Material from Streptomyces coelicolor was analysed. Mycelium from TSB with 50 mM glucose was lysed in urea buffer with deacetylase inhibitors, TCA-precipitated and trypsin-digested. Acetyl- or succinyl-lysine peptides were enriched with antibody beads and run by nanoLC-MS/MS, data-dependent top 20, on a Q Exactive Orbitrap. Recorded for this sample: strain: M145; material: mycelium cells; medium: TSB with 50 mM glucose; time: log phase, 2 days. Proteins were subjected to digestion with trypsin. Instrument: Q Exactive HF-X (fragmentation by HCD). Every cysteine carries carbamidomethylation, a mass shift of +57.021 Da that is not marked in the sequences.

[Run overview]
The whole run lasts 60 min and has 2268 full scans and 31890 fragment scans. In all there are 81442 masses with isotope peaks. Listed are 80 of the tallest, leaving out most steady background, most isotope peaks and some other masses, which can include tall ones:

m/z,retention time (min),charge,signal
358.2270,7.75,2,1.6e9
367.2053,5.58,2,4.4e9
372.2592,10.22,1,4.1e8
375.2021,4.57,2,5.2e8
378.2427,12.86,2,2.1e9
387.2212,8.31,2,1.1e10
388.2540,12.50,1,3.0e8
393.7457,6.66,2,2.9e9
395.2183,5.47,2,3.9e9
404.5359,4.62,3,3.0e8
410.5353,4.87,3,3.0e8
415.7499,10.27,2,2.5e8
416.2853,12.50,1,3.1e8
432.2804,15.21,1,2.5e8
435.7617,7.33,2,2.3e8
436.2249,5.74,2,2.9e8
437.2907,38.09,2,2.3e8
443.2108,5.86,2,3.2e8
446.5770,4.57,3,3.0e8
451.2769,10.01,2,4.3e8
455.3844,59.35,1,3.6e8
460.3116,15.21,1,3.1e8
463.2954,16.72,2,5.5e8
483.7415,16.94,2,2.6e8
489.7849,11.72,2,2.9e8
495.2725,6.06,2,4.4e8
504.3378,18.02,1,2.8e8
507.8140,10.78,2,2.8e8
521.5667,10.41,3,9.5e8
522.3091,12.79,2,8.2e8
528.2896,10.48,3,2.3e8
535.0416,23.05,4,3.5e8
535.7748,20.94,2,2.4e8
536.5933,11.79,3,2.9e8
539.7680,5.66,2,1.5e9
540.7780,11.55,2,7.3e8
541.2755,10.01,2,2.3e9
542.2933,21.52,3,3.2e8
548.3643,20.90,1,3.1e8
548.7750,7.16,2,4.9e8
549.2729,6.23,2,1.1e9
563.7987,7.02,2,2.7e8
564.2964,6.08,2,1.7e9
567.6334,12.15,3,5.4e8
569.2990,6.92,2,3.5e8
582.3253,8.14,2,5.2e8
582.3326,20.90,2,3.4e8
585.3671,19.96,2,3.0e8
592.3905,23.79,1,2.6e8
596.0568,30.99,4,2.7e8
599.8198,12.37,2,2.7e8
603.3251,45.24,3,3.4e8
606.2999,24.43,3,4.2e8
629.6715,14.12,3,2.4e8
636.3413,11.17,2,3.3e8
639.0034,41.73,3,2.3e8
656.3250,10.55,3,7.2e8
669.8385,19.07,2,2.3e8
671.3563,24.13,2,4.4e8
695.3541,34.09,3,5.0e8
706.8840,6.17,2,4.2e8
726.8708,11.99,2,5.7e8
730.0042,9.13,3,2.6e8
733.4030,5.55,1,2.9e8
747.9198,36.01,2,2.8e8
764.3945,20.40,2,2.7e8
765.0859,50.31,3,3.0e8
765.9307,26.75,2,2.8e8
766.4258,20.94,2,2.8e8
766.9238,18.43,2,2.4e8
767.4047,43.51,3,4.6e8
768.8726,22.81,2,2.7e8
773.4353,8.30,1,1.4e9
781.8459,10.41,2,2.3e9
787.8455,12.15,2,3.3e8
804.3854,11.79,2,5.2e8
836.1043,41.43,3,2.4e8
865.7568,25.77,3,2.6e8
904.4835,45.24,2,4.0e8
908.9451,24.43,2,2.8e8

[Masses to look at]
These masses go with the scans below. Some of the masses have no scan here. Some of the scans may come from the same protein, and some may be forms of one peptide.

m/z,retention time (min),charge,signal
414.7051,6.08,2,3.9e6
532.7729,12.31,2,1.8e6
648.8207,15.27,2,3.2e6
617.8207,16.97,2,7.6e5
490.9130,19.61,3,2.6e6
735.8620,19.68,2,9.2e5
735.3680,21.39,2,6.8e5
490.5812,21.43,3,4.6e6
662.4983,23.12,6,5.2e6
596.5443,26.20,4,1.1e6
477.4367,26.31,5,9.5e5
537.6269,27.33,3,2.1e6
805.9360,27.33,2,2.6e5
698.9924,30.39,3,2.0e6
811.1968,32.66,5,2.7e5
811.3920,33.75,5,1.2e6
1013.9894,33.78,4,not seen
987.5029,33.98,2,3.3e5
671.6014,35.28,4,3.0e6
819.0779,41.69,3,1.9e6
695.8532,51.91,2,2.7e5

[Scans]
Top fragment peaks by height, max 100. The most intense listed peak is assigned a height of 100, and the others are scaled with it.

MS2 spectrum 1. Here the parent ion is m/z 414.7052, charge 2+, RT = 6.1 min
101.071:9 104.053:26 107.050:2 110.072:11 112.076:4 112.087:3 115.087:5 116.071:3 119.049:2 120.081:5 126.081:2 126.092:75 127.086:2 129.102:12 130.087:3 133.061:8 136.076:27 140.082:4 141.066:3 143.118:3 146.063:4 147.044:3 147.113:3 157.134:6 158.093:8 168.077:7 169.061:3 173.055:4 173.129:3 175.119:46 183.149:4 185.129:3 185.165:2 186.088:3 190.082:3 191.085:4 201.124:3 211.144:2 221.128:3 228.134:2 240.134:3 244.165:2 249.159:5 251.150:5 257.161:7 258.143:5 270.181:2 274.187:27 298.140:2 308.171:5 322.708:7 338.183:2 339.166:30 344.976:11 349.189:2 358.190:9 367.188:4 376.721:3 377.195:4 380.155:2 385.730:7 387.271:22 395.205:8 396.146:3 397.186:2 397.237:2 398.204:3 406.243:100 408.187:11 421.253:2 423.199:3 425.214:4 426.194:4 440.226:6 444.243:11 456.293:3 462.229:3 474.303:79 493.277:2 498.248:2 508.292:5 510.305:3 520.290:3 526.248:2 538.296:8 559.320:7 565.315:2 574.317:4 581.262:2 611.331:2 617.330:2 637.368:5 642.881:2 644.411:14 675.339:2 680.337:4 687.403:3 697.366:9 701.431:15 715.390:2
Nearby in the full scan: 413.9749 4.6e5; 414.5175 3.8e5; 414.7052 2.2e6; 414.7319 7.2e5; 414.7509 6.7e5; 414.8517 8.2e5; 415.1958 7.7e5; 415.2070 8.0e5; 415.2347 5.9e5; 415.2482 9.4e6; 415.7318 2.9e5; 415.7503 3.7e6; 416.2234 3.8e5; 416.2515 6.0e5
Candidate sequences: {"MSK(ac)HLGN": 0.70, "another sequence or form": 0.30}
Protein: Isoleucine--tRNA ligase (ileS, Q9S2X5), if the peptide is right
Identified fragments:
133.06 y1+
190.08 y2+
440.23 y4+
697.37 y6+
349.19 y6++
526.25 b4+
173.06 y2-NH3+
423.20 y4-NH3+
680.34 y6-NH3+
191.09 a2+
498.25 a4+
104.05 M immonium
110.07 H immonium
126.09 K(ac)-NH3 immonium
143.12 K(ac) immonium

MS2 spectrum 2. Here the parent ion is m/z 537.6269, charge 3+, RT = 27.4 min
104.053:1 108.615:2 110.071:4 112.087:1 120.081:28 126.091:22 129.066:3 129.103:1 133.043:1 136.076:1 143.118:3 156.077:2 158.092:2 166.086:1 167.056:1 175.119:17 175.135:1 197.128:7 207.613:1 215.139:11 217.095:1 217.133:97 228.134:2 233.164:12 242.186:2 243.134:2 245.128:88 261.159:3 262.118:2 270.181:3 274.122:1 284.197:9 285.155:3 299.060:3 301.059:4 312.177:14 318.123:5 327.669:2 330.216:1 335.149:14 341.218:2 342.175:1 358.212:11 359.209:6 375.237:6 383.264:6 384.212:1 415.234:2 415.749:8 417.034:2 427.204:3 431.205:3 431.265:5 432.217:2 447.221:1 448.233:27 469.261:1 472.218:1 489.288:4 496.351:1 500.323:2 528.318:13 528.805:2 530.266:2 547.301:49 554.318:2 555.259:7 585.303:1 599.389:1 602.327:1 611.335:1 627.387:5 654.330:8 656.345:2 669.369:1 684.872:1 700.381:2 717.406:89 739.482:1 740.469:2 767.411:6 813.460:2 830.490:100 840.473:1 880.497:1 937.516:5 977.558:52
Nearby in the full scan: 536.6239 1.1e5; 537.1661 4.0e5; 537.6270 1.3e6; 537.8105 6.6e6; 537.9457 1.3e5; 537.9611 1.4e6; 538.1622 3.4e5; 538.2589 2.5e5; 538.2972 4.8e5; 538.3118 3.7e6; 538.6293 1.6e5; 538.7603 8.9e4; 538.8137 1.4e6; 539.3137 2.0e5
Candidate sequences: {"EIFNK(ac)GLLVQDHR": 0.90}
Protein: Isoleucine--tRNA ligase (ileS, Q9S2X5)
Identified fragments:
175.12 y1+
312.18 y2+
427.20 y3+
555.26 y4+
654.33 y5+
327.67 y5++
767.41 y6+
384.21 y6++
880.50 y7+
937.52 y8+
469.26 y8++
554.32 y9++
611.34 y10++
684.87 y11++
243.13 b2+
528.81 b9++
158.09 y1-NH3+
602.33 y10-H2O++
656.35 b5-H2O+
215.14 a2+
110.07 H immonium
112.09 R-NH3 immonium
120.08 F immonium
126.09 K(ac)-NH3 immonium
143.12 K(ac) immonium

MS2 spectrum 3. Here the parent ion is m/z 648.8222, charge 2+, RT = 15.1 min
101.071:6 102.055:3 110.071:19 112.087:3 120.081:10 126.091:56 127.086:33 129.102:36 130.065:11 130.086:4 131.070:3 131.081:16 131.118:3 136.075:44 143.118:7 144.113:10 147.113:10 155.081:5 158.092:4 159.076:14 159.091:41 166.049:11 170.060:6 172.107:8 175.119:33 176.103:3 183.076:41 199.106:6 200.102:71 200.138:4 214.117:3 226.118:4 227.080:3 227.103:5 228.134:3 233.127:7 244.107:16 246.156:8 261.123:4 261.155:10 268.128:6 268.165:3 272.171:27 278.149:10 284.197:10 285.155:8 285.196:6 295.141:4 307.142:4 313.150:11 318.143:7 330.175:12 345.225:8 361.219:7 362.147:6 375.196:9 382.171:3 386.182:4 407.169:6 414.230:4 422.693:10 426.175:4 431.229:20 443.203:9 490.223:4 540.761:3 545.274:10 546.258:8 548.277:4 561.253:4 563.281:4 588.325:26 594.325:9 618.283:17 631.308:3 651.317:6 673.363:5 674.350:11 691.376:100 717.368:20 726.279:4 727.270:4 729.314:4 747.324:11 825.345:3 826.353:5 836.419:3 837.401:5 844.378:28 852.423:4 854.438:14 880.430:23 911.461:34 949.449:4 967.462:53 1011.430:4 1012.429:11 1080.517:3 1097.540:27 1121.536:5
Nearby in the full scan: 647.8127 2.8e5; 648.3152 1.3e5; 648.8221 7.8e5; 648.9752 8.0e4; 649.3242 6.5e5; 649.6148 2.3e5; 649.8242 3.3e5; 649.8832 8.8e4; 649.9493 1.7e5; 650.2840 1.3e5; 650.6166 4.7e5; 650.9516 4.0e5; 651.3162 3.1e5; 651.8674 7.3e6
Candidate sequences: {"AQWGYPYK(ac)NK": 0.99}
Protein: Isoleucine--tRNA ligase (ileS, Q9S2X5)
Identified fragments:
147.11 y1+
261.16 y2+
594.33 y4+
691.38 y5+
854.44 y6+
911.46 y7+
1097.54 y8+
200.10 b2+
386.18 b3+
443.20 b4+
129.10 y1-H2O+
130.09 y1-NH3+
414.23 y3-NH3+
674.35 y5-NH3+
1080.52 y8-NH3+
540.76 y8-NH3++
183.08 b2-NH3+
426.18 b4-NH3+
172.11 a2+
318.14 GYP internal
407.17 WGY internal
431.23 PYK(ac) internal
545.27 PYK(ac)N internal
101.07 Q immonium
126.09 K(ac)-NH3 immonium
136.08 Y immonium
143.12 K(ac) immonium
159.09 W immonium

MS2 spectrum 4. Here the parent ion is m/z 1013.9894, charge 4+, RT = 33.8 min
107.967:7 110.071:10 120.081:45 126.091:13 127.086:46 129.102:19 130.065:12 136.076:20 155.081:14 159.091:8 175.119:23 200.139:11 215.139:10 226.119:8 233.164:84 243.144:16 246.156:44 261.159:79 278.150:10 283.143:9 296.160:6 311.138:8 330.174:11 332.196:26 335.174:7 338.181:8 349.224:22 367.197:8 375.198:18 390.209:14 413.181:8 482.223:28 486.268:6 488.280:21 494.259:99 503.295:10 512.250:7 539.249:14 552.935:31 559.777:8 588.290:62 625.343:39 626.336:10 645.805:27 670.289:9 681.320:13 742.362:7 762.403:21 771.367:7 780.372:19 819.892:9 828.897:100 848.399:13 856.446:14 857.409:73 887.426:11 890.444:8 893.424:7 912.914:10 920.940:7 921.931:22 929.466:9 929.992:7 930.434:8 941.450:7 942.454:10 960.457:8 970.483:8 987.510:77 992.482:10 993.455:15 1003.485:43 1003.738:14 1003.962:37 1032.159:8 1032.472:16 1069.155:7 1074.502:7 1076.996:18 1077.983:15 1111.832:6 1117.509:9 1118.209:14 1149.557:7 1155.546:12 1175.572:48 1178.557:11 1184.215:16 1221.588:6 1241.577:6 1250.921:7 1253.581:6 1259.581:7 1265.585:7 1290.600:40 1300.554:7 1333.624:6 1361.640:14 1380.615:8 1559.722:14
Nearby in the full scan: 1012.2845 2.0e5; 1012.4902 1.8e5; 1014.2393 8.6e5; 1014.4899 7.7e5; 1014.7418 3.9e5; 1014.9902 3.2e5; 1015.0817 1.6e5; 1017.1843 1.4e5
Candidate sequences: {"IFAK(ac)SLEQSEGRPEWVFYEGPPTAN(deam)GMPGAHHIEAR selected as M+1": 0.90}
Protein: Isoleucine--tRNA ligase (ileS, Q9S2X5)
Identified fragments:
175.12 y1+
246.16 y2+
375.20 y3+
488.28 y4+
625.34 y5+
762.40 y6+
987.51 y9+
494.26 y9++
559.78 y10++
1290.60 y12+
645.81 y12++
1361.64 y13+
681.32 y13++
1559.72 y15+
780.37 y15++
828.90 y16++
552.94 y16+++
857.41 y17++
921.93 y18++
1077.00 y20++
1074.50 y29+++
1117.51 y30+++
1184.22 y32+++
261.16 b2+
332.20 b3+
970.48 y9-NH3+
771.37 y15-H2O++
819.89 y16-H2O++
848.40 y17-H2O++
912.91 y18-H2O++
243.14 b4-NH3++
233.16 a2+
127.09 GP-CO internal
155.08 GP internal
226.12 PGA internal
278.15 PPT-H2O internal
283.14 FY-CO internal
296.16 PPT internal
311.14 FY internal
367.20 PPTA internal
413.18 PEW internal
482.22 PPTAN(deam) internal
512.25 PEWV internal
539.25 VFYE internal
110.07 H immonium
120.08 F immonium
126.09 K(ac)-NH3 immonium
136.08 Y immonium
159.09 W immonium

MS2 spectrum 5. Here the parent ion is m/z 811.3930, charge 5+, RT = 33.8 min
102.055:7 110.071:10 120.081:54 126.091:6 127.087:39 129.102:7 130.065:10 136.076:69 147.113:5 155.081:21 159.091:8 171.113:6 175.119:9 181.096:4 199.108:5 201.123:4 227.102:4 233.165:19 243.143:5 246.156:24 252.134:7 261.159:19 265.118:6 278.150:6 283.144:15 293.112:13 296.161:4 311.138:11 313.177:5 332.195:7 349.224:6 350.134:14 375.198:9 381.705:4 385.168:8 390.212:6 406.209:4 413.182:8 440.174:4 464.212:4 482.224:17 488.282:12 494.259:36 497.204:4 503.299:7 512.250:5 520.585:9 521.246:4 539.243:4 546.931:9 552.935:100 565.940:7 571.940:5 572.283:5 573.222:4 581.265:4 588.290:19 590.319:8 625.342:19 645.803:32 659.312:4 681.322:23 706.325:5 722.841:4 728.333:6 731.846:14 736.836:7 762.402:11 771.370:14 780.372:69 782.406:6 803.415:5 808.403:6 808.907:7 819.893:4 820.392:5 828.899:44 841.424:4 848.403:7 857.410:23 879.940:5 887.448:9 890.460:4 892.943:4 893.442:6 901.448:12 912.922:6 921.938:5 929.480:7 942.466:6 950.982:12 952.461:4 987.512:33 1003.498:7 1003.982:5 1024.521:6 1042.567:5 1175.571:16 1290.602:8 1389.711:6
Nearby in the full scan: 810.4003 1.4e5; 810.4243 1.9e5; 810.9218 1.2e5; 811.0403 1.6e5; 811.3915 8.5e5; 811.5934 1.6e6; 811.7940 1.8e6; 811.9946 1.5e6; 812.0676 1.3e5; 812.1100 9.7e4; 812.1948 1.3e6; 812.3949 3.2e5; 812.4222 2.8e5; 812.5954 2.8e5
Candidate sequences: {"IFAK(ac)SLEQSEGRPEWVFYEGPPTAN(deam)GMPGAHHIEAR selected as M+1": 0.90}
Protein: Isoleucine--tRNA ligase (ileS, Q9S2X5)
Identified fragments:
175.12 y1+
246.16 y2+
375.20 y3+
488.28 y4+
625.34 y5+
313.18 y5++
762.40 y6+
381.71 y6++
890.46 y8+
987.51 y9+
494.26 y9++
1175.57 y11+
1290.60 y12+
645.80 y12++
681.32 y13++
731.85 y14++
780.37 y15++
520.59 y15+++
828.90 y16++
552.94 y16+++
857.41 y17++
571.94 y17+++
921.94 y18++
261.16 b2+
332.20 b3+
722.84 y14-H2O++
771.37 y15-H2O++
819.89 y16-H2O++
820.39 y16-NH3++
848.40 y17-H2O++
912.92 y18-H2O++
243.14 b4-NH3++
233.17 a2+
127.09 GP-CO internal
155.08 GP internal
171.11 PT-CO internal
181.10 PT-H2O internal
199.11 PT internal
201.12 SL internal
227.10 PE internal
252.13 GPP internal
265.12 YE-CO internal
278.15 PPT-H2O internal
283.14 FY-CO internal
293.11 YE internal
296.16 PPT internal
311.14 FY internal
350.13 YEG internal
413.18 PEW internal
482.22 PPTAN(deam) internal
497.20 FYEG internal
512.25 PEWV internal
539.24 PPTAN(deam)G internal
102.06 E immonium
110.07 H immonium
120.08 F immonium
126.09 K(ac)-NH3 immonium
136.08 Y immonium
159.09 W immonium

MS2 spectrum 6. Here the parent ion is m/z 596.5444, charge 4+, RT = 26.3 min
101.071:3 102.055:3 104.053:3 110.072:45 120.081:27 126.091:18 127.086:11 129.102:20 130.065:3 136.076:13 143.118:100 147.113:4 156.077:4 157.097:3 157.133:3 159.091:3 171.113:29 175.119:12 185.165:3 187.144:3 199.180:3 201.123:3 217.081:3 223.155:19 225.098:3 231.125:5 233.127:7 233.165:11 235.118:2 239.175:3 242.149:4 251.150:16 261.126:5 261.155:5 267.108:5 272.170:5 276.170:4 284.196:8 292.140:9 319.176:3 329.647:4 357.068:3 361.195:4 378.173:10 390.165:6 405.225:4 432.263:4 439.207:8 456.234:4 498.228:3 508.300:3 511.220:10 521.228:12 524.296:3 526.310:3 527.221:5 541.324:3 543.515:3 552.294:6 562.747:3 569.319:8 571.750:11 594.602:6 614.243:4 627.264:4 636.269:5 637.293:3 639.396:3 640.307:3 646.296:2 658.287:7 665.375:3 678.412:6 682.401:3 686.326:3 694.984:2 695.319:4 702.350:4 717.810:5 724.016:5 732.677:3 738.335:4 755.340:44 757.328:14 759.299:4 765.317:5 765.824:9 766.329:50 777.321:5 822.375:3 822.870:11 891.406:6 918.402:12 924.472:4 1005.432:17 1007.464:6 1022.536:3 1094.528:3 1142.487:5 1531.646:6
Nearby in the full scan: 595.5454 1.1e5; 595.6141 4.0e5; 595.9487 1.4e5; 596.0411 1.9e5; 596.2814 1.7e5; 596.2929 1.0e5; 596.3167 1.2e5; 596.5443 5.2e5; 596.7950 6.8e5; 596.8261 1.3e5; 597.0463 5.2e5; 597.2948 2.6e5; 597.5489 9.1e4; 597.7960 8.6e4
Candidate sequences: {"GLLFK(ac)HIPYEHSYPHCWR selected as M+1": 0.99}
Protein: Isoleucine--tRNA ligase (ileS, Q9S2X5)
Identified fragments:
175.12 y1+
361.20 y2+
521.23 y3+
658.29 y4+
329.65 y4++
755.34 y5+
378.17 y5++
918.40 y6+
1005.43 y7+
1142.49 y8+
571.75 y8++
636.27 y9++
1531.65 y11+
766.33 y11++
511.22 y11+++
822.87 y12++
891.41 y13++
594.60 y13+++
171.11 b2+
284.20 b3+
562.75 y8-H2O++
627.26 y9-H2O++
757.33 y11-H2O++
143.12 a2+
223.16 HI-CO internal
225.10 HS internal
235.12 PH internal
251.15 HI internal
267.11 EH internal
390.17 PYE internal
527.22 PYEH internal
777.32 PYEHSY internal
102.06 E immonium
110.07 H immonium
120.08 F immonium
126.09 K(ac)-NH3 immonium
136.08 Y immonium
159.09 W immonium

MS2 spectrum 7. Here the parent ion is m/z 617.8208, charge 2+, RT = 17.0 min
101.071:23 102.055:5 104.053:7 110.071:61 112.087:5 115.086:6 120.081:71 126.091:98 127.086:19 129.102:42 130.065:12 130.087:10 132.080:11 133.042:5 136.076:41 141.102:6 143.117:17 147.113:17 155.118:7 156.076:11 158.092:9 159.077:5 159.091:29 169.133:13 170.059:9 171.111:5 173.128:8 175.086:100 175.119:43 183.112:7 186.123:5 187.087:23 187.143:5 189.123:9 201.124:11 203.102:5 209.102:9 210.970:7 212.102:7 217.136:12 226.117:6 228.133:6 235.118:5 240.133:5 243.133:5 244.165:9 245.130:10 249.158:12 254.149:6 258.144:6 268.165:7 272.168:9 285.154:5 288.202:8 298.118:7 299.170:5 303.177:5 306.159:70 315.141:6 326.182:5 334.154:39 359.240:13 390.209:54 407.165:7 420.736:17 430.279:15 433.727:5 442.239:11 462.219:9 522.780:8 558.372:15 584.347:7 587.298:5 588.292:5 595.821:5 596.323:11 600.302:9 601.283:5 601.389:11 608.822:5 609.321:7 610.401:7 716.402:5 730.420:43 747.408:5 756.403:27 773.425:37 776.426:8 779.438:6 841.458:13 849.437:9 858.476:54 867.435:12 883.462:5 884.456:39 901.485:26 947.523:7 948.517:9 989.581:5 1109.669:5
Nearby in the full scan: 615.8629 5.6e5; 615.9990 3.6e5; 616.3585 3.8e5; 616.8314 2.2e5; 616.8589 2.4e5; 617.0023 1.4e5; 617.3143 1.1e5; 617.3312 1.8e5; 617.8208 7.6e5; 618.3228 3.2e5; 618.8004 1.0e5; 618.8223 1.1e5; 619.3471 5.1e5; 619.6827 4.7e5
Candidate sequences: {"FWQGDK(carb)AALR": 0.80, "another sequence or form": 0.20}
Protein: Isoleucine--tRNA ligase (ileS, Q9S2X5), if the peptide is right
Identified fragments:
175.12 y1+
288.20 y2+
359.24 y3+
430.28 y4+
716.40 y6+
773.43 y7+
901.49 y8+
334.15 b2+
462.22 b3+
158.09 y1-NH3+
584.35 y5-NH3+
756.40 y7-NH3+
884.46 y8-NH3+
442.24 y8-H2O++
306.16 a2+
608.82 prec-H2O++
101.07 Q immonium
112.09 R-NH3 immonium
120.08 F immonium
159.09 W immonium

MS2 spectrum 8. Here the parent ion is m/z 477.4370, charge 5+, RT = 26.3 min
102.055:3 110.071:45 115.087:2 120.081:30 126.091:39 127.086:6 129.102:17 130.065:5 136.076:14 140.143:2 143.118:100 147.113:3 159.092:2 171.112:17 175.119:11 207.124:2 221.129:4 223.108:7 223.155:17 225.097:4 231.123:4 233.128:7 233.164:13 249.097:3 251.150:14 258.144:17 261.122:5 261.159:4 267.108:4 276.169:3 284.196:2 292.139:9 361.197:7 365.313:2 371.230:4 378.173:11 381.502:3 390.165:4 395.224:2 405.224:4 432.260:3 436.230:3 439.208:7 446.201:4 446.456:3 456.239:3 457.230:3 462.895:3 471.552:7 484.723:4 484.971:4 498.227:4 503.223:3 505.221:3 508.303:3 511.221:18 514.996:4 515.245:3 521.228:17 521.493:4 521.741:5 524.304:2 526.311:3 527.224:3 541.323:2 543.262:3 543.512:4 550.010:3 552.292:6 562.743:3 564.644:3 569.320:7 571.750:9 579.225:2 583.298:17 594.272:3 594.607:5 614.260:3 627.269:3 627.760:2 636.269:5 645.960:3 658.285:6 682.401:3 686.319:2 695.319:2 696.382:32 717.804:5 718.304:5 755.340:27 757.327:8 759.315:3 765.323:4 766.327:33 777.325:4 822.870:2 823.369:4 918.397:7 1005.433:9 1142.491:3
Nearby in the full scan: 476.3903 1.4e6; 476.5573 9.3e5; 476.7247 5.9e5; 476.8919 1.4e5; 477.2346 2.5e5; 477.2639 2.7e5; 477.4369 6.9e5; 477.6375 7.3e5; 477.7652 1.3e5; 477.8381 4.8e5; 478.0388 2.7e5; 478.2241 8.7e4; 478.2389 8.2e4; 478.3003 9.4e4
Candidate sequences: {"GLLFK(ac)HIPYEHSYPHCWR selected as M+1": 0.99}
Protein: Isoleucine--tRNA ligase (ileS, Q9S2X5)
Identified fragments:
175.12 y1+
361.20 y2+
521.23 y3+
658.29 y4+
755.34 y5+
378.17 y5++
918.40 y6+
1005.43 y7+
503.22 y7++
1142.49 y8+
571.75 y8++
381.50 y8+++
636.27 y9++
717.80 y10++
766.33 y11++
511.22 y11+++
822.87 y12++
594.61 y13+++
171.11 b2+
284.20 b3+
562.74 y8-H2O++
627.27 y9-H2O++
627.76 y9-NH3++
757.33 y11-H2O++
143.12 a2+
223.16 HI-CO internal
225.10 HS internal
233.13 PY-CO internal
233.16 LF-CO internal
249.10 EH-H2O internal
251.15 HI internal
261.12 PY internal
261.16 LF internal
267.11 EH internal
390.17 PYE internal
527.22 PYEH internal
102.06 E immonium
110.07 H immonium
120.08 F immonium
126.09 K(ac)-NH3 immonium
136.08 Y immonium
159.09 W immonium
718.30 y10++ M+1
823.37 y12++ M+1

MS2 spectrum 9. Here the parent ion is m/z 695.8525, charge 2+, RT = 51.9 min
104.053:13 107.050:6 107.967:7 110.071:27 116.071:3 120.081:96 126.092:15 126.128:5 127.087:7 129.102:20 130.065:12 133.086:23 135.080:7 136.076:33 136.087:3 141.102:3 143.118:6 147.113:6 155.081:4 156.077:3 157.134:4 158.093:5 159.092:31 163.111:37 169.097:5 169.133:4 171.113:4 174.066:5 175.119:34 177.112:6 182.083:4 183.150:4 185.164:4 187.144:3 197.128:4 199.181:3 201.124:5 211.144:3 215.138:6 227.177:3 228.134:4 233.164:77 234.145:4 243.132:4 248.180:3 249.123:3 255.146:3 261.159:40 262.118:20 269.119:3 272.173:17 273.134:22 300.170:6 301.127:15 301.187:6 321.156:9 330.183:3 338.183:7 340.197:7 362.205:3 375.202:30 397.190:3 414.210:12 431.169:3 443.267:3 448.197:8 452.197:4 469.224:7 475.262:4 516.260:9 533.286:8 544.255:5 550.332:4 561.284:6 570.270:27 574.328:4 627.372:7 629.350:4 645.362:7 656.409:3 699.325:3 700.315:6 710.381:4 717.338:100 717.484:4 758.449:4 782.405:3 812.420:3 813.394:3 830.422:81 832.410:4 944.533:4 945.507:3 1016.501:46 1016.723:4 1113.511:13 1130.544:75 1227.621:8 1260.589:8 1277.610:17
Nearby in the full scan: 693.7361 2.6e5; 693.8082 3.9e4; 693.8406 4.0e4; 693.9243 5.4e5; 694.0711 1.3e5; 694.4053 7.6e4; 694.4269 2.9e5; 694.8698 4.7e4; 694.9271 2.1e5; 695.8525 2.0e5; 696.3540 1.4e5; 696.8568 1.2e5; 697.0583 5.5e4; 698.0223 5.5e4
Candidate sequences: unknown

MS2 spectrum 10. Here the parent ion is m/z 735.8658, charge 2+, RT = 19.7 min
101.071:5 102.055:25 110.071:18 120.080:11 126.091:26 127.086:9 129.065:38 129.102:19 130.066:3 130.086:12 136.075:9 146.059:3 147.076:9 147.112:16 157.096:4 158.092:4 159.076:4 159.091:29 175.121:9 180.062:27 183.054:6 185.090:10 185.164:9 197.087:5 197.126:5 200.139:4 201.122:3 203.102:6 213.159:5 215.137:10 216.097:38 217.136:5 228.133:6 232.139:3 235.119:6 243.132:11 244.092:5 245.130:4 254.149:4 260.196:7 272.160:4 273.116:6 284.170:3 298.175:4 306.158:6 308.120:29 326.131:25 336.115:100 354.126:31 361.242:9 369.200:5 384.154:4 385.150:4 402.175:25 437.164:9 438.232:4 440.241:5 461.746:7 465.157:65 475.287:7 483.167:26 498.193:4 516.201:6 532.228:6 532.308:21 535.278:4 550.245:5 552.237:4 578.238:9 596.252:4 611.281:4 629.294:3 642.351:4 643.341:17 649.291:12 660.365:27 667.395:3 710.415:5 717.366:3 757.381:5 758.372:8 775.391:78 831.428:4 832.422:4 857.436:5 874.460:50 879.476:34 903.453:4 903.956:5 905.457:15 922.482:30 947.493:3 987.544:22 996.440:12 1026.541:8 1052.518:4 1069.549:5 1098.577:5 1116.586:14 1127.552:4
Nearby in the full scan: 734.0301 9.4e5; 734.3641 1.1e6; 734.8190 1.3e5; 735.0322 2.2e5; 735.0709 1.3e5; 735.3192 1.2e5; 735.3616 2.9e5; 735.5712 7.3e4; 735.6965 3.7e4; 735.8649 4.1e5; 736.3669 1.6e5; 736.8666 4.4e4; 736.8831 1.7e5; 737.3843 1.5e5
Candidate sequences: {"TNWFPDAVK(carb)HGR": 0.60, "another sequence or form": 0.40}
Protein: Isoleucine--tRNA ligase (ileS, Q9S2X5), if the peptide is right
Identified fragments:
175.12 y1+
232.14 y2+
369.20 y3+
922.48 y8+
461.75 y8++
1069.55 y9+
535.28 y9++
216.10 b2+
402.18 b3+
158.09 y1-NH3+
905.46 y8-NH3+
1052.52 y9-NH3+
385.15 b3-NH3+
110.07 H immonium
120.08 F immonium
159.09 W immonium

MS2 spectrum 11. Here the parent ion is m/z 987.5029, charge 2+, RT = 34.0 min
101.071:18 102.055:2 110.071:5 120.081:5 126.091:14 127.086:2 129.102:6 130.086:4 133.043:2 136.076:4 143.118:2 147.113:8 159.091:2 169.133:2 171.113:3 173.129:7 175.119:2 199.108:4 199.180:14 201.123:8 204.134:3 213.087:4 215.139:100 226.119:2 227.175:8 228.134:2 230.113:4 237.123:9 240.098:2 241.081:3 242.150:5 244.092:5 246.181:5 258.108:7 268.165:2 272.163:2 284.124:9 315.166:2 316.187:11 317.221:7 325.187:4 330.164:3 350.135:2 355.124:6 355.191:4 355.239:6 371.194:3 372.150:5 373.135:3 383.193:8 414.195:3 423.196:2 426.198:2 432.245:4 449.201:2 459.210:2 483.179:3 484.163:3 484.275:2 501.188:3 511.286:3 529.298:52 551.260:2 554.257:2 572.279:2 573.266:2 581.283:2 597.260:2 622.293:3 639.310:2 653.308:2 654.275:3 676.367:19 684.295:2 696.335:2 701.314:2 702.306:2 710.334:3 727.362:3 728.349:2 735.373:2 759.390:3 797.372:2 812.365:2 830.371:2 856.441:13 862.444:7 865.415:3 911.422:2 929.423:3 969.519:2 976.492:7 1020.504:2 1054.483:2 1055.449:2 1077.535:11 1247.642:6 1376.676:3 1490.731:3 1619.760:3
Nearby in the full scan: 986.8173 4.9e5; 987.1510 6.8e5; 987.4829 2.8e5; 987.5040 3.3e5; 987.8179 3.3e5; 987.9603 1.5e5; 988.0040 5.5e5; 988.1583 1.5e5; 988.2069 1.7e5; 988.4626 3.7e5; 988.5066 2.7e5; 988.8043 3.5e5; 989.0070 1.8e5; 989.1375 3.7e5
Candidate sequences: {"LLQENEK(ac)TNWFPDAVK": 0.99}
Protein: Isoleucine--tRNA ligase (ileS, Q9S2X5)
Identified fragments:
147.11 y1+
246.18 y2+
317.22 y3+
432.25 y4+
529.30 y5+
676.37 y6+
862.44 y7+
976.49 y8+
1077.54 y9+
1247.64 y10+
1376.68 y11+
1490.73 y12+
1619.76 y13+
227.18 b2+
484.28 b4+
727.36 b6+
129.10 y1-H2O+
130.09 y1-NH3+
511.29 y5-H2O+
865.42 y14-H2O++
710.33 b6-NH3+
199.18 a2+
284.12 PDA internal
355.12 ENE-H2O internal
371.19 LQE internal
372.15 QEN internal
373.14 ENE internal
383.19 PDAV internal
414.20 NEK(ac) internal
572.28 K(ac)TNW internal
101.07 Q immonium
102.06 E immonium
120.08 F immonium
126.09 K(ac)-NH3 immonium
143.12 K(ac) immonium
159.09 W immonium

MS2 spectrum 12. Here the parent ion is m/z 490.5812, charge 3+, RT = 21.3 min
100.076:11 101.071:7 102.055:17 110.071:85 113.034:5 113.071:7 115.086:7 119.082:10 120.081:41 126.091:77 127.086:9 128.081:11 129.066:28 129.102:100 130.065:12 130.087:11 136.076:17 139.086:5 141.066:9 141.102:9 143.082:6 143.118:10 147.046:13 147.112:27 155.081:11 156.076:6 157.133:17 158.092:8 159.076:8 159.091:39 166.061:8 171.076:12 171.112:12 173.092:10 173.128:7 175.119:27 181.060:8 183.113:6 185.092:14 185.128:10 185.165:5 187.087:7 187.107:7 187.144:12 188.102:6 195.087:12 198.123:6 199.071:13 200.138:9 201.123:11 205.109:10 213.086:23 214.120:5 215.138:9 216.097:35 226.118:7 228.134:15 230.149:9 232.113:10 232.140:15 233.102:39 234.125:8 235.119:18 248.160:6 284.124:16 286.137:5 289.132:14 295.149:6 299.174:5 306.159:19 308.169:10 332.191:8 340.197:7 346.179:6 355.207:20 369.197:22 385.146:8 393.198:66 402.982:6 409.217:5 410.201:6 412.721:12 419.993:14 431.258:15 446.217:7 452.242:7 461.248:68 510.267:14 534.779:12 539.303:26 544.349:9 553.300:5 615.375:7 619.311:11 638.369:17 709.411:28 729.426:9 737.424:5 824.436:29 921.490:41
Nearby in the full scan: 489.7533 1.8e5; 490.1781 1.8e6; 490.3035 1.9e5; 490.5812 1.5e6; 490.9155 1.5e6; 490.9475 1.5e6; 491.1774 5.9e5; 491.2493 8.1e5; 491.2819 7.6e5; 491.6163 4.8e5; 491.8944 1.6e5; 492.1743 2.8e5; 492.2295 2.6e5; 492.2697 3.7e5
Candidate sequences: {"TNWFPDAVK(ac)HGR": 0.99}
Protein: Isoleucine--tRNA ligase (ileS, Q9S2X5)
Identified fragments:
175.12 y1+
232.14 y2+
369.20 y3+
539.30 y4+
638.37 y5+
709.41 y6+
355.21 y6++
824.44 y7+
412.72 y7++
921.49 y8+
461.25 y8++
534.78 y9++
216.10 b2+
158.09 y1-NH3+
452.24 y8-H2O++
619.31 y10-NH3++
199.07 b2-NH3+
385.15 b3-NH3+
188.10 a2+
284.12 PDA internal
286.14 DAV internal
553.30 PDAVK(ac) internal
110.07 H immonium
120.08 F immonium
126.09 K(ac)-NH3 immonium
143.12 K(ac) immonium
159.09 W immonium

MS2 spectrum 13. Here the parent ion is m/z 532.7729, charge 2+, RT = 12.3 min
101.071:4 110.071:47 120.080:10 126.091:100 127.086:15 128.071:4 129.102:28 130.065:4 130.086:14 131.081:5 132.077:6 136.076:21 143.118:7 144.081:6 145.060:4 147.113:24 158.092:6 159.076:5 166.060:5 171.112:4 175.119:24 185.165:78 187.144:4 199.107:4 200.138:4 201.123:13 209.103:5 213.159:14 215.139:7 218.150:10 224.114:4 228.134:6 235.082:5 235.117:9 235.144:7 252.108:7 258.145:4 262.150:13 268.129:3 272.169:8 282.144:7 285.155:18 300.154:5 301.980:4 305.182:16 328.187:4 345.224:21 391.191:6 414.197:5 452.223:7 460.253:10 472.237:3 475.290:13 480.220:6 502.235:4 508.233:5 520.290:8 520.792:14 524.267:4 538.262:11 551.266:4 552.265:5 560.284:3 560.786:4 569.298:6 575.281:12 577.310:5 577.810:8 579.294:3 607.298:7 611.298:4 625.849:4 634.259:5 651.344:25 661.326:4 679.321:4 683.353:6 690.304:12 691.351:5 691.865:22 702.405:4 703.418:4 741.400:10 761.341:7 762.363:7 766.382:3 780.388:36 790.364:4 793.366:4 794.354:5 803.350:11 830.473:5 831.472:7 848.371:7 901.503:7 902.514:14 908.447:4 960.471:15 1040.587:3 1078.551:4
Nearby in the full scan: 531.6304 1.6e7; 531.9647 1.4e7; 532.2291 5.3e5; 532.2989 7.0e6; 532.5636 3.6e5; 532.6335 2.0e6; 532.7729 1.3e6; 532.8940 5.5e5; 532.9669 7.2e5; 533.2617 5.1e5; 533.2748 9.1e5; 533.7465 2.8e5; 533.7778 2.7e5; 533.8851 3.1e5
Candidate sequences: {"NK(ac)ELFESR": 0.95}
Protein: Isoleucine--tRNA ligase (ileS, Q9S2X5)
Identified fragments:
175.12 y1+
262.15 y2+
391.19 y3+
538.26 y4+
651.34 y5+
780.39 y6+
285.16 b2+
414.20 b3+
158.09 y1-NH3+
268.13 b2-NH3+
120.08 F immonium
126.09 K(ac)-NH3 immonium
143.12 K(ac) immonium

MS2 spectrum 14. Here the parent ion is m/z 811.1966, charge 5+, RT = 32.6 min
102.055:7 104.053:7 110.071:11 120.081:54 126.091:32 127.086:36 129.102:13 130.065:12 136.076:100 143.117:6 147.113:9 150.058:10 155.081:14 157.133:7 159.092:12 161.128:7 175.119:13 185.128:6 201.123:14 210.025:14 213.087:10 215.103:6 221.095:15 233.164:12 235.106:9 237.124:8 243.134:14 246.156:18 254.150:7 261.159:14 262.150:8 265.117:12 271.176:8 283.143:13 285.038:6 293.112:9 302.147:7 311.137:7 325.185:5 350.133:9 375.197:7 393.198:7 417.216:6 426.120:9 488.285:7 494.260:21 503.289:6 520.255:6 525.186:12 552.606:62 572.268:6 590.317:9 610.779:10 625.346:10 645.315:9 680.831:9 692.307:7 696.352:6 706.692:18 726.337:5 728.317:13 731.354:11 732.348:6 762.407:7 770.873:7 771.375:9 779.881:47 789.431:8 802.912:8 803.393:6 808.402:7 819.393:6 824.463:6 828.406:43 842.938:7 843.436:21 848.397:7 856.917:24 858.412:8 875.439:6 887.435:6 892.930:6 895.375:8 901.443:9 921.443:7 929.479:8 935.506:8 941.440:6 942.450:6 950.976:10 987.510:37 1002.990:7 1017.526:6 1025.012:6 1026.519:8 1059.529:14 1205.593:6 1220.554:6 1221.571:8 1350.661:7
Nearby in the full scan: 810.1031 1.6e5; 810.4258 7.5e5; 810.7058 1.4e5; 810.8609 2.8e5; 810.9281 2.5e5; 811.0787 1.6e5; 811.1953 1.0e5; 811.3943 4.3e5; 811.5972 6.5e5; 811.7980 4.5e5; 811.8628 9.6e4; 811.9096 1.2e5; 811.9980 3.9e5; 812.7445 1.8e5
Candidate sequences: {"IFAK(carb)SLEQSEGRPEWVFYEGPPTANGMPGAHHIEAR": 0.85, "another sequence or form": 0.15}
Protein: Isoleucine--tRNA ligase (ileS, Q9S2X5)
Identified fragments:
175.12 y1+
246.16 y2+
375.20 y3+
488.29 y4+
625.35 y5+
762.41 y6+
417.22 y7++
987.51 y9+
494.26 y9++
645.32 y12++
680.83 y13++
731.35 y14++
779.88 y15++
520.26 y15+++
828.41 y16++
552.61 y16+++
856.92 y17++
921.44 y18++
261.16 b2+
503.29 b4+
808.40 b14++
901.44 b15++
950.98 b16++
770.87 y15-H2O++
771.38 y15-NH3++
819.39 y16-H2O++
848.40 y17-NH3++
892.93 b15-NH3++
942.45 b16-NH3++
233.16 a2+
127.09 GP-CO internal
155.08 GP internal
201.12 SL internal
243.13 LE internal
265.12 YE-CO internal
283.14 FY-CO internal
293.11 YE internal
311.14 FY internal
350.13 YEG internal
102.06 E immonium
104.05 M immonium
110.07 H immonium
120.08 F immonium
136.08 Y immonium
159.09 W immonium

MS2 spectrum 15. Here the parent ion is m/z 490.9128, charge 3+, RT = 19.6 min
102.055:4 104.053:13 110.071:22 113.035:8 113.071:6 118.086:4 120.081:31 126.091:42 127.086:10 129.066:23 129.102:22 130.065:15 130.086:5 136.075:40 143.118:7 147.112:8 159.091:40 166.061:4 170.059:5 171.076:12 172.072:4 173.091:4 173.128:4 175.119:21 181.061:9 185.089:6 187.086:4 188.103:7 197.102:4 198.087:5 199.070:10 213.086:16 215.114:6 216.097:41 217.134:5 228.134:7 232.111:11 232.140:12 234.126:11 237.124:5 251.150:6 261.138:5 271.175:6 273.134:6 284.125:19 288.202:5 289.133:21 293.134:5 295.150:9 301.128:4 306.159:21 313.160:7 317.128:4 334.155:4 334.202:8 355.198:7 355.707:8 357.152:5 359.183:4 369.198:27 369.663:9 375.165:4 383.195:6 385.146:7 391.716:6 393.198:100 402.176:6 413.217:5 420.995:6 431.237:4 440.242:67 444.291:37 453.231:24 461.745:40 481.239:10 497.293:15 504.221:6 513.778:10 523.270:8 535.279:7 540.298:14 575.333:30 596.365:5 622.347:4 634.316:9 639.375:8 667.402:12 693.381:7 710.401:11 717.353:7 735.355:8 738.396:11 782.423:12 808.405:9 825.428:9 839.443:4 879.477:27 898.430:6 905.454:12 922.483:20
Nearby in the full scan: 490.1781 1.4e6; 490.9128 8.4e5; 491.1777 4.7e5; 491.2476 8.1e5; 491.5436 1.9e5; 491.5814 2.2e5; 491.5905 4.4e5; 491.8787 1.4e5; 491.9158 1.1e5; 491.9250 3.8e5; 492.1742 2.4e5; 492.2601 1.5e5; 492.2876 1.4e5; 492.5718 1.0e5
Against scan 12, this peptide measures about 0.99 Da heavier. The peaks in common include that scan's b2+, y1+, y2+ and y3+. Shifted by that mass, divided by the ion's charge: that scan's y4+ to 540.30, y6+ to 710.40, y6++ to 355.71, y7+ to 825.43, y7++ to 413.22.
Candidate sequences: {"TNWFPDAVK(carb)HGR": 0.90}
Protein: Isoleucine--tRNA ligase (ileS, Q9S2X5)
Identified fragments:
175.12 y1+
232.14 y2+
369.20 y3+
540.30 y4+
710.40 y6+
355.71 y6++
825.43 y7+
413.22 y7++
922.48 y8+
461.75 y8++
535.28 y9++
216.10 b2+
402.18 b3+
215.11 y2-NH3+
523.27 y4-NH3+
693.38 y6-NH3+
808.41 y7-NH3+
905.45 y8-NH3+
453.23 y8-NH3++
198.09 b2-H2O+
199.07 b2-NH3+
385.15 b3-NH3+
188.10 a2+
284.13 PDA internal
110.07 H immonium
120.08 F immonium
159.09 W immonium

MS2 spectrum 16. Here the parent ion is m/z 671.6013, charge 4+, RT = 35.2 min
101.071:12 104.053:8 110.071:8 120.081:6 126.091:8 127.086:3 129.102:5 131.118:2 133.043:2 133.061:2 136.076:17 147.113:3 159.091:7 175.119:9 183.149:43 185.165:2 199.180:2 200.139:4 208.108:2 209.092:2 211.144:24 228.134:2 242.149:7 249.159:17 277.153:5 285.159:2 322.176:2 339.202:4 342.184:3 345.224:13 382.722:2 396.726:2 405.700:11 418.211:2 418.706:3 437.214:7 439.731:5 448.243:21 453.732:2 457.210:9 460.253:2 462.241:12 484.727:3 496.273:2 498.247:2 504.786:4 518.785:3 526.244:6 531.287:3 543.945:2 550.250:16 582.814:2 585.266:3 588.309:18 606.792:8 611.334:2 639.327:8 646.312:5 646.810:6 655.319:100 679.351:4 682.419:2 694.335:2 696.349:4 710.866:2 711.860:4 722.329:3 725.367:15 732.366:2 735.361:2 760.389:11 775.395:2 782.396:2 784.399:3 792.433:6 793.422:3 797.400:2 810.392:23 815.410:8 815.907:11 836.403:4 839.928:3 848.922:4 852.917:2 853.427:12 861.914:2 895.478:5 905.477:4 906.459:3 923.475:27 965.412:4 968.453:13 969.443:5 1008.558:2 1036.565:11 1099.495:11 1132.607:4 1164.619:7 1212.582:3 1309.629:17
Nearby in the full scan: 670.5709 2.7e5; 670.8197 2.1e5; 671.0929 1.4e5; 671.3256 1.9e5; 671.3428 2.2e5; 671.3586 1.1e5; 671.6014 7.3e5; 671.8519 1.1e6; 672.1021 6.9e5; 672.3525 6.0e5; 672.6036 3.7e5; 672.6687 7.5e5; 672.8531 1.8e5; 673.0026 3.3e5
Candidate sequences: {"MSK(ac)HLGNILQPIPLMDQHGADAVR": 0.99}
Protein: Isoleucine--tRNA ligase (ileS, Q9S2X5)
Identified fragments:
175.12 y1+
345.22 y3+
460.25 y4+
531.29 y5+
588.31 y6+
725.37 y7+
853.43 y8+
968.45 y9+
484.73 y9++
1099.50 y10+
550.25 y10++
1212.58 y11+
606.79 y11++
1309.63 y12+
655.32 y12++
437.21 y12+++
711.86 y13++
760.39 y14++
526.24 b4+
639.33 b5+
696.35 b6+
810.39 b7+
405.70 b7++
923.48 b8+
462.24 b8++
1036.57 b9+
518.79 b9++
1164.62 b10+
582.81 b10++
836.40 y8-NH3+
418.21 y8-H2O++
418.71 y8-NH3++
646.31 y12-H2O++
646.81 y12-NH3++
815.41 y15-H2O++
815.91 y15-NH3++
453.73 b8-NH3++
498.25 a4+
611.33 a5+
782.40 a7+
895.48 a8+
1008.56 a9+
183.15 PI-CO internal
200.14 NI-CO internal
211.14 PI internal
228.13 NI internal
242.15 LQ internal
339.20 LQP internal
342.18 PLM internal
457.21 PLMD internal
585.27 PLMDQ internal
722.33 PLMDQH internal
101.07 Q immonium
104.05 M immonium
110.07 H immonium
126.09 K(ac)-NH3 immonium

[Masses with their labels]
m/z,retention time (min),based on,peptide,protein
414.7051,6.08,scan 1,MSK(ac)HLGN (uncertain),"ileS, if the peptide is right"
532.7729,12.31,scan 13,NK(ac)ELFESR,ileS
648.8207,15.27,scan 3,AQWGYPYK(ac)NK,ileS
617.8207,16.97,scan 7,FWQGDK(carb)AALR (uncertain),"ileS, if the peptide is right"
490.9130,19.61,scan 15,TNWFPDAVK(carb)HGR,ileS
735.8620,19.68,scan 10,TNWFPDAVK(carb)HGR (uncertain),"ileS, if the peptide is right"
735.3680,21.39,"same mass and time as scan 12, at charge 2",TNWFPDAVK(ac)HGR,ileS
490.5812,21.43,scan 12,TNWFPDAVK(ac)HGR,ileS
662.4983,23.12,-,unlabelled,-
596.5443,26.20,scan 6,GLLFK(ac)HIPYEHSYPHCWR selected as M+1,ileS
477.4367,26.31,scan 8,GLLFK(ac)HIPYEHSYPHCWR selected as M+1,ileS
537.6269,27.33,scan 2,EIFNK(ac)GLLVQDHR,ileS
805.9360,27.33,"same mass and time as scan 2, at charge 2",EIFNK(ac)GLLVQDHR,ileS
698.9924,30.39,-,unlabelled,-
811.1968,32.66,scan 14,IFAK(carb)SLEQSEGRPEWVFYEGPPTANGMPGAHHIEAR,ileS
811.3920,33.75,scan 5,IFAK(ac)SLEQSEGRPEWVFYEGPPTAN(deam)GMPGAHHIEAR selected as M+1,ileS
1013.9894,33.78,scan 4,IFAK(ac)SLEQSEGRPEWVFYEGPPTAN(deam)GMPGAHHIEAR selected as M+1,ileS
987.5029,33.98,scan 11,LLQENEK(ac)TNWFPDAVK,ileS
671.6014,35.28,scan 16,MSK(ac)HLGNILQPIPLMDQHGADAVR,ileS
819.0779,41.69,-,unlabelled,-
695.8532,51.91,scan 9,unlabelled,-

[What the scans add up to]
- Scans 2, 3, 4, 5, 6, 8, 11, 12, 13, 14, 15 and 16: 8 peptides of Isoleucine--tRNA ligase (ileS, Q9S2X5). These scans cover residues 31-66, 169-181, 382-399, 423-441, 536-551 and 601-624 of its 1047 residues. Scans 1, 7 and 10 may belong here too.